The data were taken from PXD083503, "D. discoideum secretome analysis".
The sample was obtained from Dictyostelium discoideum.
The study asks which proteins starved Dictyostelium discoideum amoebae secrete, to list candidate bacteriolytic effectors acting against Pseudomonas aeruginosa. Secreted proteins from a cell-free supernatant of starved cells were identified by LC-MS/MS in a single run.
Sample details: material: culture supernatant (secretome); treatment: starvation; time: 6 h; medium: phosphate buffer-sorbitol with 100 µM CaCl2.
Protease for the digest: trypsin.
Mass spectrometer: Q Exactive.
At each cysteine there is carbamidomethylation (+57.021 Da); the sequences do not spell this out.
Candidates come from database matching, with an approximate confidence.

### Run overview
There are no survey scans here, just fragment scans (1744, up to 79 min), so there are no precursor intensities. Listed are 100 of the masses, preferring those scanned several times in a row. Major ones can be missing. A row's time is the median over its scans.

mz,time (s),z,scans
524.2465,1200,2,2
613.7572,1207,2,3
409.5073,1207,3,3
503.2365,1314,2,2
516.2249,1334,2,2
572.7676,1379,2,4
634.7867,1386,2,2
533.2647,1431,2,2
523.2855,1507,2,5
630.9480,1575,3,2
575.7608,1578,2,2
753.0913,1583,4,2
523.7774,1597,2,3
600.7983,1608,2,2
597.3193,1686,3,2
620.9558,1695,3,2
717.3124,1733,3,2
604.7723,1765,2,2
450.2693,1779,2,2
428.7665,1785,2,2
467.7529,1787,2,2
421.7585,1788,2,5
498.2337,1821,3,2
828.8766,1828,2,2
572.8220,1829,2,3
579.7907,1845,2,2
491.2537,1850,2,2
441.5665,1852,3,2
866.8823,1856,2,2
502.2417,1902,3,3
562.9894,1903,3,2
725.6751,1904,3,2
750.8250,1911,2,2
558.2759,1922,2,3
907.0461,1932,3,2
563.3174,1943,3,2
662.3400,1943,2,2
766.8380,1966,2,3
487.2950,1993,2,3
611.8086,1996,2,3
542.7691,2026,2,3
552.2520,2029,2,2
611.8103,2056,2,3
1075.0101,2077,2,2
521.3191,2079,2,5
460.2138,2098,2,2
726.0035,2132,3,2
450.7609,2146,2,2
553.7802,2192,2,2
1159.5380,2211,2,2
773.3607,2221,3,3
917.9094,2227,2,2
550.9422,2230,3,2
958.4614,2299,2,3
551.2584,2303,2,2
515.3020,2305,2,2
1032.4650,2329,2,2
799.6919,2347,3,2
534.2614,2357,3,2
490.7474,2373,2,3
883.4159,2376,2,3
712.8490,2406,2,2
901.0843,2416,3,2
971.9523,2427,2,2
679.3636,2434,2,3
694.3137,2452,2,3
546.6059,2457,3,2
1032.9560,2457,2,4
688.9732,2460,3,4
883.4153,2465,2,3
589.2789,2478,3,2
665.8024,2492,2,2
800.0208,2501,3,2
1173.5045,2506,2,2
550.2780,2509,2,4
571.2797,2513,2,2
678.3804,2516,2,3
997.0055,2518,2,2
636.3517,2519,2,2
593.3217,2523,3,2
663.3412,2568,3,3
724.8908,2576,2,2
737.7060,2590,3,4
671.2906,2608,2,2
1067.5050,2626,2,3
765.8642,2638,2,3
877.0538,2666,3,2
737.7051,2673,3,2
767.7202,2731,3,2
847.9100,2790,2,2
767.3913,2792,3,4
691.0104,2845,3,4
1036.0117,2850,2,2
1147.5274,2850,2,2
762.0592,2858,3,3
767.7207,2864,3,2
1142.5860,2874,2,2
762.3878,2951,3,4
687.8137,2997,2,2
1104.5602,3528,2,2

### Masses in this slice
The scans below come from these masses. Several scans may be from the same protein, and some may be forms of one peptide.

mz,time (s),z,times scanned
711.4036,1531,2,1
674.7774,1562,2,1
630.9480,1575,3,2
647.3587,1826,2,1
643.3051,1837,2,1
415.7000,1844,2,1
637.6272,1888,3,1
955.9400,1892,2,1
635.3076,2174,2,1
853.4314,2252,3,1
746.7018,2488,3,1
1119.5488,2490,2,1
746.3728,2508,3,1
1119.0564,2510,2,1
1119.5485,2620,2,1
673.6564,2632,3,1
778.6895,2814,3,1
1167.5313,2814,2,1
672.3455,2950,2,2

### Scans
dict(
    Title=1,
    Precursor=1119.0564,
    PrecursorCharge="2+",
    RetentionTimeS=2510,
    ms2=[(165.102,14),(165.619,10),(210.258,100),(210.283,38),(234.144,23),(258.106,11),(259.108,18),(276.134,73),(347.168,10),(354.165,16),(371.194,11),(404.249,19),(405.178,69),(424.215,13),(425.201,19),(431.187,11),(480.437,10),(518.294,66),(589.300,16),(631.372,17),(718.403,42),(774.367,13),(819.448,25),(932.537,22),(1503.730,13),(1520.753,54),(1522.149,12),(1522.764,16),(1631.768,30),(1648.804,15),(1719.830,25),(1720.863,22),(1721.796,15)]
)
Fragment matches: 234.144: y2, 258.106: int(QE), 259.108: b2-NH3, 276.134: b2, 371.194: int(QEL), 404.249: y4, 405.178: b3, 518.294: y5, 589.300: b5, 631.372: y6, 718.403: y7, 774.367: b7, 819.448: y8, 932.537: y9, 1503.730: y15-NH3, 1520.753: y15, 1631.768: y16-NH3, 1648.804: y16, 1719.830: b16
Peptide: FQELAQGSTNNDLTSINGLSK (prob. 0.99)
Protein: Calcium-dependent cell adhesion molecule 1 (cadA, P54657)

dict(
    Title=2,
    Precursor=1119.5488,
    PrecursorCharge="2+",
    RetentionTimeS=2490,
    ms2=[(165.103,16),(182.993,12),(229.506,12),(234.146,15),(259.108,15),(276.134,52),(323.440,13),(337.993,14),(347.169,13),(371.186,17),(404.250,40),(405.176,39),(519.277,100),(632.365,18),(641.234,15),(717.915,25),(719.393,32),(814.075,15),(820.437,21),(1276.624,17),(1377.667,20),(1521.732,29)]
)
Relative to scan 1, this peptide measures about 0.98 Da heavier. Shared peaks include scan 1's b2, b3, y2 and y4. Moved by the same mass: that scan's y5 to 519.277, y6 to 632.365, y7 to 719.393, y8 to 820.437, y15 to 1521.732.
Fragment matches: 234.146: y2, 259.108: b2-NH3, 276.134: b2, 404.250: y4, 405.176: b3, 519.277: y5, 632.365: y6, 719.393: y7, 820.437: y8, 1276.624: y12, 1377.667: y13, 1521.732: y15
Peptide: FQELAQGSTNNDLTSIN[Deamidated]GLSK (prob. 0.99)
Protein: Calcium-dependent cell adhesion molecule 1 (cadA, P54657)

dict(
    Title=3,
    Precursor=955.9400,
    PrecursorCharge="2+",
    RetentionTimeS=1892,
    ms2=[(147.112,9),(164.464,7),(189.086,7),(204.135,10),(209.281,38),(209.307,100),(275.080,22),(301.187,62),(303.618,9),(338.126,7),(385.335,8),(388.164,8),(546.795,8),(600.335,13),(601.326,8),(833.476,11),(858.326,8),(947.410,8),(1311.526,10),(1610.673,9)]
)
Fragment matches: 147.112: y1, 204.135: y2, 275.080: b2, 301.187: y3, 388.164: b3, 600.335: y6, 1311.526: b10, 1610.673: b13
Peptide: CNIWEHNEIDTPTPGK (prob. 0.90)
Protein: Calcium-dependent cell adhesion molecule 1 (cadA, P54657) (or a close relative)

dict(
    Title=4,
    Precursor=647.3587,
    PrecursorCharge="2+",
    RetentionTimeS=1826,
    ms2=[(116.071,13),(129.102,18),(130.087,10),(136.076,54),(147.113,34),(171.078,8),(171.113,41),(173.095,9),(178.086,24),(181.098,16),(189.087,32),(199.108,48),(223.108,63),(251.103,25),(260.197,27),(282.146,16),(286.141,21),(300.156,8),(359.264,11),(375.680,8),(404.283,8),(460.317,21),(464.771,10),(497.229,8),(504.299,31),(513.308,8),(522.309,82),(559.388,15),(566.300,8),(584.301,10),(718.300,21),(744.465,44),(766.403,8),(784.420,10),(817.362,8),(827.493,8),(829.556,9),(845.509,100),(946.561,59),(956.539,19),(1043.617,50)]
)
Fragment matches: 129.102: y1-H2O, 130.087: y1-NH3, 136.076: imm. Y, 147.113: y1, 171.113: int(PT-CO), 181.098: int(PT-H2O), 199.108: int(PT), 223.108: a2, 251.103: b2, 260.197: y2, 282.146: int(PTT-H2O), 286.141: int(SPT), 300.156: int(PTT), 359.264: y3, 460.317: y4, 464.771: y9-H2O^2, 513.308: y10-H2O^2, 522.309: y10^2, 559.388: y5, 584.301: int(PTTGQV), 718.300: b7-NH3, 744.465: y7, 817.362: b8-NH3, 827.493: y8-H2O, 845.509: y8, 946.561: y9, 1043.617: y10
Peptide: YSPTTGQVTVIK (prob. 0.99)
Protein: Calcium-dependent cell adhesion molecule 1 (cadA, P54657)

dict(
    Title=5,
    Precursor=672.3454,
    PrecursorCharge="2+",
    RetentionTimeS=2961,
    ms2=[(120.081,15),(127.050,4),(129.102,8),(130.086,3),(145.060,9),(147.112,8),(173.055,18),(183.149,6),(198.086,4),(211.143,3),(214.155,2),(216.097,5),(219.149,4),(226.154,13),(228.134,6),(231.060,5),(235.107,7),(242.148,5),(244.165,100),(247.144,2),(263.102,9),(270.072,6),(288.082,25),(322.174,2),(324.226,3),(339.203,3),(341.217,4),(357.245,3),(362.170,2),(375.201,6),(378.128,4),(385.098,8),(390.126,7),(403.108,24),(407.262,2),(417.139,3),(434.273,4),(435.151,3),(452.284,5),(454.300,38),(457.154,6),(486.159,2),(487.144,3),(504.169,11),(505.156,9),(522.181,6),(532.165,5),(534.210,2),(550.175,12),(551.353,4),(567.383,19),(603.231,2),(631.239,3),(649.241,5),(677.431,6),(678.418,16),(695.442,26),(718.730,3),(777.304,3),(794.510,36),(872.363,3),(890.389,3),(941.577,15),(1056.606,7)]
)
Fragment matches: 120.081: imm. F, 129.102: y1-H2O, 130.086: y1-NH3, 145.060: a2, 147.112: y1, 173.055: b2, 183.149: int(LP-CO), 211.143: int(LP), 214.155: int(QL-CO), 219.149: int(FV-CO), 226.154: y2-H2O, 228.134: int(VQ), 231.060: int(DD), 235.107: int(DF-CO), 242.148: int(QL), 244.165: y2, 247.144: int(FV), 263.102: int(DF), 270.072: b3-H2O, 288.082: b3, 324.226: int(LPI), 339.203: int(QLP), 341.217: int(VQL), 357.245: y3, 362.170: int(DFV), 375.201: int(FVQ), 378.128: int(DDF), 385.098: b4-H2O, 403.108: b4, 435.151: int(GDDF), 452.284: int(QLPI), 454.300: y4, 522.181: a5, 532.165: b5-H2O, 550.175: b5, 567.383: y5, 631.239: b6-H2O, 649.241: b6, 678.418: y6-NH3, 695.442: y6, 777.304: b7, 794.510: y7, 890.389: b8, 941.577: y8, 1056.606: y9
Peptide: DGDDFVQLPIPK (prob. 0.99)
Protein: Calcium-dependent cell adhesion molecule 1 (cadA, P54657)

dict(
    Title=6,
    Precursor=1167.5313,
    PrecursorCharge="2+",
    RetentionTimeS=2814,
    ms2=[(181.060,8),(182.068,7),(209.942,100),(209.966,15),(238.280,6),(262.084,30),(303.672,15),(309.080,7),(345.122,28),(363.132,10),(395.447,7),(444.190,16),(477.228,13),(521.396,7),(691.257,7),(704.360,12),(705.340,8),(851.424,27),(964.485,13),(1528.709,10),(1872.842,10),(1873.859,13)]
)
Fragment matches: 262.084: b2, 345.122: b3-H2O, 363.132: b3, 444.190: b4-H2O, 477.228: y4, 704.360: y6, 851.424: y7, 1528.709: y13, 1872.842: y16, 1873.859: y16 isotope
Peptide: NM[Oxidation]TVTQDDNTSFIFNLNSEK (prob. 0.90)
Protein: Calcium-dependent cell adhesion molecule 1 (cadA, P54657)

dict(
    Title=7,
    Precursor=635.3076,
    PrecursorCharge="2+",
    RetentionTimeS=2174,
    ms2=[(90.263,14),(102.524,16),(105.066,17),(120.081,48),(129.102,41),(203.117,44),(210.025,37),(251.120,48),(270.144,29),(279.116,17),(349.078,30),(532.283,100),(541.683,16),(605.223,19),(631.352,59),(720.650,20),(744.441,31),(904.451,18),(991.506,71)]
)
Fragment matches: 120.081: imm. F, 251.120: a2, 279.116: b2, 532.283: y5, 631.352: y6, 744.441: y7, 904.451: y8, 991.506: y9
Peptide: FMSCLVGSNVR (prob. 0.99)
Protein: Calcium-dependent cell adhesion molecule 1 (cadA, P54657)

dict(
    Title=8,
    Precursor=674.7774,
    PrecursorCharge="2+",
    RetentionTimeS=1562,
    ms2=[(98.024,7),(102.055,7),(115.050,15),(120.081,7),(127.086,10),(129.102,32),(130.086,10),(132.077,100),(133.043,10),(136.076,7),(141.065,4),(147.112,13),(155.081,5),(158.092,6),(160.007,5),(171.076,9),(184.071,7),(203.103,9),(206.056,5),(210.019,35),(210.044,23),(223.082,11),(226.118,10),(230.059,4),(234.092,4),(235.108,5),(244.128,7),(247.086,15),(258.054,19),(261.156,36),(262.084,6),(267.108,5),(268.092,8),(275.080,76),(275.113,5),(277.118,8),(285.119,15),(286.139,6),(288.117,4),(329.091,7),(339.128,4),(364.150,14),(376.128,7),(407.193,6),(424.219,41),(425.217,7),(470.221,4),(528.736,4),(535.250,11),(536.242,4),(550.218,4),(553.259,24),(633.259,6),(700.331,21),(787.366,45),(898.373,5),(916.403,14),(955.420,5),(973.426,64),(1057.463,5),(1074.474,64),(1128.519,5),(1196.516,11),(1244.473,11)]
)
Fragment matches: 102.055: imm. E, 120.081: imm. F, 129.102: y1-H2O, 130.086: y1-NH3, 133.043: imm. C(cam), 136.076: imm. Y, 147.112: y1, 234.092: int(CT-CO), 235.108: int(SF), 244.128: y2-NH3, 247.086: a2, 258.054: b2-NH3, 261.156: y2, 262.084: int(CT), 275.080: b2, 277.118: int(FE), 288.117: int(TGE), 364.150: int(ESF), 376.128: b3, 407.193: y3-NH3, 424.219: y3, 528.736: y9-H2O^2, 535.250: y4-H2O, 553.259: y4, 700.331: y5, 787.366: y6, 916.403: y7, 955.420: y8-H2O, 973.426: y8, 1074.474: y9
Peptide: NCTGESFEYNK (prob. 0.99)
Protein: Calcium-dependent cell adhesion molecule 1 (cadA, P54657)

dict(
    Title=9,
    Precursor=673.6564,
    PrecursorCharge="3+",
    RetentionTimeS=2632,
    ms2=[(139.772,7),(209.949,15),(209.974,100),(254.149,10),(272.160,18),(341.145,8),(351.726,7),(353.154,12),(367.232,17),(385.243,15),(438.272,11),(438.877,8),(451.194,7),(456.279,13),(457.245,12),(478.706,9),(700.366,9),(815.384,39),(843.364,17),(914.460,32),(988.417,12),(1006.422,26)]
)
Fragment matches: 451.194: b4-NH3, 457.245: y3, 700.366: y6, 815.384: y7, 843.364: b7, 914.460: y8, 988.417: b8-H2O, 1006.422: b8
Peptide: QTHTPYDYVVN[Deamidated]GSVYFK (prob. 0.90)
Protein: Calcium-dependent cell adhesion molecule 1 (cadA, P54657)

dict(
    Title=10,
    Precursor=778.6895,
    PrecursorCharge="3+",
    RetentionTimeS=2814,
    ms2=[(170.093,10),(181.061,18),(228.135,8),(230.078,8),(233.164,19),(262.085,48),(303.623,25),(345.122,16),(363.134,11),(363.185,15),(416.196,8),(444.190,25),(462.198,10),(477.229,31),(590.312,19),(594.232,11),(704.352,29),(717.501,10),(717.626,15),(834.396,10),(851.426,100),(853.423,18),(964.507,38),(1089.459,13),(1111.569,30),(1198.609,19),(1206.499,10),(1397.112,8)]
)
Same neutral mass as scan 6, at another charge and at about the same time. Shared peaks include scan 6's b2, b3, y4, y6 and y7.
Fragment matches: 228.135: int(NL), 230.078: int(DN), 262.085: b2, 345.122: b3-H2O, 363.134: b3, 363.185: y3, 444.190: b4-H2O, 462.198: b4, 477.229: y4, 590.312: y5, 704.352: y6, 834.396: y7-NH3, 851.426: y7, 964.507: y8, 1111.569: y9, 1198.609: y10
Peptide: NM[Oxidation]TVTQDDNTSFIFNLNSEK (prob. 0.99)
Protein: Calcium-dependent cell adhesion molecule 1 (cadA, P54657)

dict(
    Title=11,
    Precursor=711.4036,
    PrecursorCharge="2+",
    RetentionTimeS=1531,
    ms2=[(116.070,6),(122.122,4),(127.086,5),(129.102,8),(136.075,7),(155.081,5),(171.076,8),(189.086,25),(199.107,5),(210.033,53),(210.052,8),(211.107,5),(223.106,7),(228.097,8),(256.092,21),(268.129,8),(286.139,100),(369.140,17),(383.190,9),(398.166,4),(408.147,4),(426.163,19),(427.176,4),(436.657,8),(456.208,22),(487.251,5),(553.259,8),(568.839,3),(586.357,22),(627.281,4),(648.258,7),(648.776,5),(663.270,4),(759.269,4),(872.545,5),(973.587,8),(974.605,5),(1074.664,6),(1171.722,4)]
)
Against scan 4, the neutral mass is about 128.09 Da heavier. Shifted by that mass, divided by the ion's charge: scan 4's y7 to 872.545 (y8 here), y8 to 973.587 (y9 here), y9 to 1074.664 (y10 here), y10 to 1171.722 (y11 here), y10^2 to 586.357 (y11^2 here).
Fragment matches: 129.102: y1-H2O, 136.075: imm. Y, 223.106: a2, 586.357: y11^2, 872.545: y8, 973.587: y9, 1074.664: y10, 1171.722: y11
Peptide: YSPTTGQVTVIKK (prob. 0.80)
Protein: Calcium-dependent cell adhesion molecule 1 (cadA, P54657), if the peptide is right

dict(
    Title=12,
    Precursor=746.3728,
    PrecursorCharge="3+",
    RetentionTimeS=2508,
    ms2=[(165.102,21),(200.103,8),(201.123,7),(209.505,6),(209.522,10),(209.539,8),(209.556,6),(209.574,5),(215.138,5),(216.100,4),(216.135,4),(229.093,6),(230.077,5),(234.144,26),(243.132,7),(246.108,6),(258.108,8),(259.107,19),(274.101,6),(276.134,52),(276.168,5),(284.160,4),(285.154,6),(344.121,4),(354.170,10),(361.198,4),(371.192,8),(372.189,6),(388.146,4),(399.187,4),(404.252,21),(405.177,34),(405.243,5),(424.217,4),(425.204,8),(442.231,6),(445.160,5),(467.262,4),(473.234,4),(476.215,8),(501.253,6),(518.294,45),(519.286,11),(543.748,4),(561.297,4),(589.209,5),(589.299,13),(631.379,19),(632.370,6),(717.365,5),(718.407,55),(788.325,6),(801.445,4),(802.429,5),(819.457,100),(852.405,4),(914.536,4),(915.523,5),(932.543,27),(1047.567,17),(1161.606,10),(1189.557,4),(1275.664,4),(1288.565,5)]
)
The same neutral mass as scan 1, at another charge and at about the same time. The peaks in common include scan 1's b5, y2, y4, y5, y6, y7, y8 and y9.
Fragment matches: 200.103: int(AQ), 201.123: int(SI), 215.138: int(LT), 216.100: int(TN), 216.135: y2-H2O, 229.093: int(NN), 230.077: int(ND), 234.144: y2, 243.132: int(EL), 246.108: int(GST), 258.108: int(QE), 259.107: b2-NH3, 276.134: b2, 285.154: int(ING), 344.121: int(NND), 371.192: int(QEL), 372.189: int(SING), 388.146: b3-NH3, 404.252: y4, 405.177: b3, 442.231: int(QELA), 518.294: y5, 589.299: b5, 631.379: y6, 717.365: b6, 718.407: y7, 801.445: y8-H2O, 802.429: y8-NH3, 819.457: y8, 914.536: y9-H2O, 915.523: y9-NH3, 932.543: y9, 1047.567: y10, 1161.606: y11, 1275.664: y12
Peptide: FQELAQGSTNNDLTSINGLSK (prob. 0.99)
Protein: Calcium-dependent cell adhesion molecule 1 (cadA, P54657)

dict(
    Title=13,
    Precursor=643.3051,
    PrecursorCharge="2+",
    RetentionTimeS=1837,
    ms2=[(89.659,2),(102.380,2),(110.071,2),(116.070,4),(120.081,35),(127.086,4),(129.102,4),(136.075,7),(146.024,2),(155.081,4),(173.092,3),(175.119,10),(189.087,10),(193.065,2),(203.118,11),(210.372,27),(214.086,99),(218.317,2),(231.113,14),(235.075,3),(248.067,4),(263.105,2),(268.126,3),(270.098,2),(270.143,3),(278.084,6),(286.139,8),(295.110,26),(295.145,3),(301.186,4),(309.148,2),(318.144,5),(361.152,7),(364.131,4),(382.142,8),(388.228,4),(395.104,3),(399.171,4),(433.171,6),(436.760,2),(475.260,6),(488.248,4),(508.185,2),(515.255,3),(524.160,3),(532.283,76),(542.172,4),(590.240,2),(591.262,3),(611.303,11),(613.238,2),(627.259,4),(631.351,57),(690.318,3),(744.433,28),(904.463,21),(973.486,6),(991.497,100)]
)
Compared with scan 7, the neutral mass is about 16.00 Da heavier. The peaks in common include that scan's y5, y6, y7, y8 and y9. Moved by the same mass: scan 7's b2 to 295.110.
Fragment matches: 120.081: imm. F, 175.119: y1, 231.113: b2-CH4SO, 235.075: int(M[Oxidation]S), 248.067: int(SC), 295.110: b2, 318.144: b3-CH4SO, 361.152: int(SCL), 364.131: b3-H2O, 382.142: b3, 388.228: y3, 395.104: int(M[Oxidation]SC), 475.260: y4, 508.185: int(M[Oxidation]SCL), 515.255: y5-NH3, 524.160: b4-H2O, 532.283: y5, 542.172: b4, 591.262: b5-CH4SO, 611.303: p-CH4SO^2, 631.351: y6, 744.433: y7, 904.463: y8, 973.486: y9-H2O, 991.497: y9
Peptide: FM[Oxidation]SCLVGSNVR (prob. 0.99)
Protein: Calcium-dependent cell adhesion molecule 1 (cadA, P54657)

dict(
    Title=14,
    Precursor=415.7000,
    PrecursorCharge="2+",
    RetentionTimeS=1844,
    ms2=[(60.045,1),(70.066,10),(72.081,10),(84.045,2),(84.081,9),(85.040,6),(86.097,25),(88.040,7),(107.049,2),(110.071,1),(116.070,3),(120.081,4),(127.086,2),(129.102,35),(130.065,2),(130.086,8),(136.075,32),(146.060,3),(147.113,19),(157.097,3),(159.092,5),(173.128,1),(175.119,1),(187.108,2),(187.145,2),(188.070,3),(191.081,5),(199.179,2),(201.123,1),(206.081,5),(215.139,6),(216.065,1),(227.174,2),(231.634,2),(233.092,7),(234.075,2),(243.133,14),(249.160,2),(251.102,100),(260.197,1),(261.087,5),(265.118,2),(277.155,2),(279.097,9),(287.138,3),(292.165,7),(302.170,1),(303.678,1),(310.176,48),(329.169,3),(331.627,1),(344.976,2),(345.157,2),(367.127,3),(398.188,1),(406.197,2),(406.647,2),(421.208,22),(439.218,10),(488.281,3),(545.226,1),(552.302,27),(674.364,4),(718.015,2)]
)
Fragment matches: no assignments
Peptide: no peptide assigned

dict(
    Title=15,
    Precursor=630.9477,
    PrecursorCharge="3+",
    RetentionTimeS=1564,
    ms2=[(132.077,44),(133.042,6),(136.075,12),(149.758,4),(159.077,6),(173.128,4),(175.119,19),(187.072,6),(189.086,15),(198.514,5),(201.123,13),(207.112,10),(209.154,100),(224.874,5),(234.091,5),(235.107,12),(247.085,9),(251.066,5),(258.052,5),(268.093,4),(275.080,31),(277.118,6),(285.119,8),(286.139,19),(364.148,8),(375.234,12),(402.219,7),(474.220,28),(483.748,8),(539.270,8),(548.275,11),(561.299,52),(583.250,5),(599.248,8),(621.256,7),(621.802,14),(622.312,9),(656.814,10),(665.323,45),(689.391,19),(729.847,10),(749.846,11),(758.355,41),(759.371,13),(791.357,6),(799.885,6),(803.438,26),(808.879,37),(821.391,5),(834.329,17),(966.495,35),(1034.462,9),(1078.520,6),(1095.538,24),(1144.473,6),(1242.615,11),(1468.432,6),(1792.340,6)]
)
Relative to scan 8, the neutral mass is about 542.28 Da heavier. Recurring here: scan 8's b2. Shifted by that mass: scan 8's y1 to 689.391 (y6 here), y2 to 803.438 (y7 here), y3 to 966.495 (y8 here), y4 to 1095.538 (y9 here), y5 to 1242.615 (y10 here).
Fragment matches: 133.042: imm. C(cam), 136.075: imm. Y, 159.077: int(TG), 173.128: int(TV-CO), 175.119: y1, 187.072: int(GE), 201.123: int(TV), 207.112: int(SF-CO), 235.107: int(SF), 247.085: a2, 258.052: b2-NH3, 275.080: b2, 277.118: int(FE), 364.148: int(ESF), 375.234: y3, 402.219: y7^2, 483.748: y8^2, 539.270: y9-H2O^2, 548.275: y9^2, 561.299: y5, 621.802: y10^2, 656.814: y11-NH3^2, 665.323: y11^2, 689.391: y6, 729.847: y12^2, 749.846: y13-NH3^2, 758.355: y13^2, 799.885: y14-H2O^2, 803.438: y7, 808.879: y14^2, 966.495: y8, 1078.520: y9-NH3, 1095.538: y9, 1242.615: y10
Peptide: NCTGESFEYNKGETVR (prob. 0.99)
Protein: Calcium-dependent cell adhesion molecule 1 (cadA, P54657)

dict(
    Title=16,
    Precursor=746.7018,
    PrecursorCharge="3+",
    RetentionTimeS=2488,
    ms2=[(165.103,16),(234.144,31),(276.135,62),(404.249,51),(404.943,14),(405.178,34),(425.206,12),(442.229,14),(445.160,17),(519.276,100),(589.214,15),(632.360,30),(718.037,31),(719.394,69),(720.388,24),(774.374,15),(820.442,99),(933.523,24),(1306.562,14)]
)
The same neutral mass as scan 2, at another charge and at about the same time. The peaks in common include that scan's b2, b3, y2, y4, y5, y6, y7 and y8.
Fragment matches: 234.144: y2, 276.135: b2, 404.249: y4, 405.178: b3, 442.229: int(QELA), 519.276: y5, 632.360: y6, 719.394: y7, 774.374: b7, 820.442: y8, 933.523: y9
Peptide: FQELAQGSTNNDLTSIN[Deamidated]GLSK (prob. 0.99)
Protein: Calcium-dependent cell adhesion molecule 1 (cadA, P54657)

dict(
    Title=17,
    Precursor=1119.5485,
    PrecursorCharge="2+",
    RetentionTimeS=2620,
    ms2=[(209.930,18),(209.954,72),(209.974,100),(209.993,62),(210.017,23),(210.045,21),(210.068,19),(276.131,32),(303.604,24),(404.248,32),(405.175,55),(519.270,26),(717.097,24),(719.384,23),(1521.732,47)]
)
Same precursor as scan 2, but 2 min later. Recurring here: scan 2's b2, b3, y4, y5, y7 and y15.
Fragment matches: 276.131: b2, 404.248: y4, 405.175: b3, 519.270: y5, 719.384: y7, 1521.732: y15
Peptide: FQELAQGSTNNDLTSIN[Deamidated]GLSK (prob. 0.90)
Protein: Calcium-dependent cell adhesion molecule 1 (cadA, P54657)

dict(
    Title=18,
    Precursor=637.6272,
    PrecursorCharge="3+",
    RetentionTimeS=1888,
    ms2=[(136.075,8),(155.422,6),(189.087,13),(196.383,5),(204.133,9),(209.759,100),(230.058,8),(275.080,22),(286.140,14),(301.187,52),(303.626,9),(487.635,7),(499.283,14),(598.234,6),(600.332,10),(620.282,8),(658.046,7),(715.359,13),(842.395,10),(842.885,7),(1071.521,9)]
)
Same neutral mass as scan 3, in a different charge state and at about the same time. Recurring here: that scan's b2, y2, y3 and y6.
Fragment matches: 204.133: y2, 275.080: b2, 301.187: y3, 499.283: y5, 600.332: y6, 715.359: y7, 1071.521: y10
Peptide: CNIWEHNEIDTPTPGK (prob. 0.90)
Protein: Calcium-dependent cell adhesion molecule 1 (cadA, P54657) (or a close relative)

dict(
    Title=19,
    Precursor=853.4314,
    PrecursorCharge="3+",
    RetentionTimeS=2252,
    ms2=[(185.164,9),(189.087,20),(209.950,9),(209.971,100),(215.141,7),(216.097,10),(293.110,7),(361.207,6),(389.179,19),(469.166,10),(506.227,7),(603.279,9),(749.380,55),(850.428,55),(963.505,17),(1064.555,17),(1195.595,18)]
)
Fragment matches: 185.164: a2, 189.087: int(ST), 216.097: int(AGS), 293.110: int(YE), 361.207: y3, 389.179: int(PYQ), 749.380: y6, 850.428: y7, 963.505: y8, 1064.555: y9, 1195.595: y10
Peptide: IVNKVNSTAGSYEMTITPYQVDK (prob. 0.90)
Protein: Calcium-dependent cell adhesion molecule 1 (cadA, P54657)

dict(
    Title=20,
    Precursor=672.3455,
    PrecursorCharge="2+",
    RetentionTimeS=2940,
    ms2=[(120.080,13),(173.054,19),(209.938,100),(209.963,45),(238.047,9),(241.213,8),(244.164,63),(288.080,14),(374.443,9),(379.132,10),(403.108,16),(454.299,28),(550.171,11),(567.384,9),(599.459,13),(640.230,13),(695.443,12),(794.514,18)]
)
The same precursor as scan 5 and at about the same time. The peaks in common include that scan's b3, b4, b5, y2, y4, y5, y6 and y7.
Fragment matches: 120.080: imm. F, 173.054: b2, 244.164: y2, 288.080: b3, 403.108: b4, 454.299: y4, 550.171: b5, 567.384: y5, 695.443: y6, 794.514: y7
Peptide: DGDDFVQLPIPK (prob. 0.99)
Protein: Calcium-dependent cell adhesion molecule 1 (cadA, P54657)

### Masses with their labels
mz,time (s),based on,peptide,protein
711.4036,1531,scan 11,YSPTTGQVTVIKK (uncertain),"cadA, if the peptide is right"
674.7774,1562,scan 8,NCTGESFEYNK,cadA
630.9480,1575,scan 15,NCTGESFEYNKGETVR,cadA
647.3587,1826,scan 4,YSPTTGQVTVIK,cadA
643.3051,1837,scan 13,FM[Oxidation]SCLVGSNVR,cadA
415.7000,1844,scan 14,not assigned,-
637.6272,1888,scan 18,CNIWEHNEIDTPTPGK,cadA (or a close relative)
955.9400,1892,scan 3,CNIWEHNEIDTPTPGK,cadA (or a close relative)
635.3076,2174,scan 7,FMSCLVGSNVR,cadA
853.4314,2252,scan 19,IVNKVNSTAGSYEMTITPYQVDK,cadA
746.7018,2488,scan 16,FQELAQGSTNNDLTSIN[Deamidated]GLSK,cadA
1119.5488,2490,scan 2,FQELAQGSTNNDLTSIN[Deamidated]GLSK,cadA
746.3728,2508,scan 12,FQELAQGSTNNDLTSINGLSK,cadA
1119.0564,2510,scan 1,FQELAQGSTNNDLTSINGLSK,cadA
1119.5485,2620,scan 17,FQELAQGSTNNDLTSIN[Deamidated]GLSK,cadA
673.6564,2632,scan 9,QTHTPYDYVVN[Deamidated]GSVYFK,cadA
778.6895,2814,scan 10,NM[Oxidation]TVTQDDNTSFIFNLNSEK,cadA
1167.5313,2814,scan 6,NM[Oxidation]TVTQDDNTSFIFNLNSEK,cadA
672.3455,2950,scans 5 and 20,DGDDFVQLPIPK,cadA

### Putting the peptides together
- Scans 1, 2, 3, 4, 5, 6, 7, 8, 9, 10, 12, 13, 15, 16, 17, 18, 19 and 20: 10 peptides of Calcium-dependent cell adhesion molecule 1 (cadA, P54657). These scans cover residues 15-30, 41-88, 104-126, 131-142, 158-186 and 194-213 of its 213 residues. 1 of the peptides could also come from a close relative. Scan 11 may belong here too.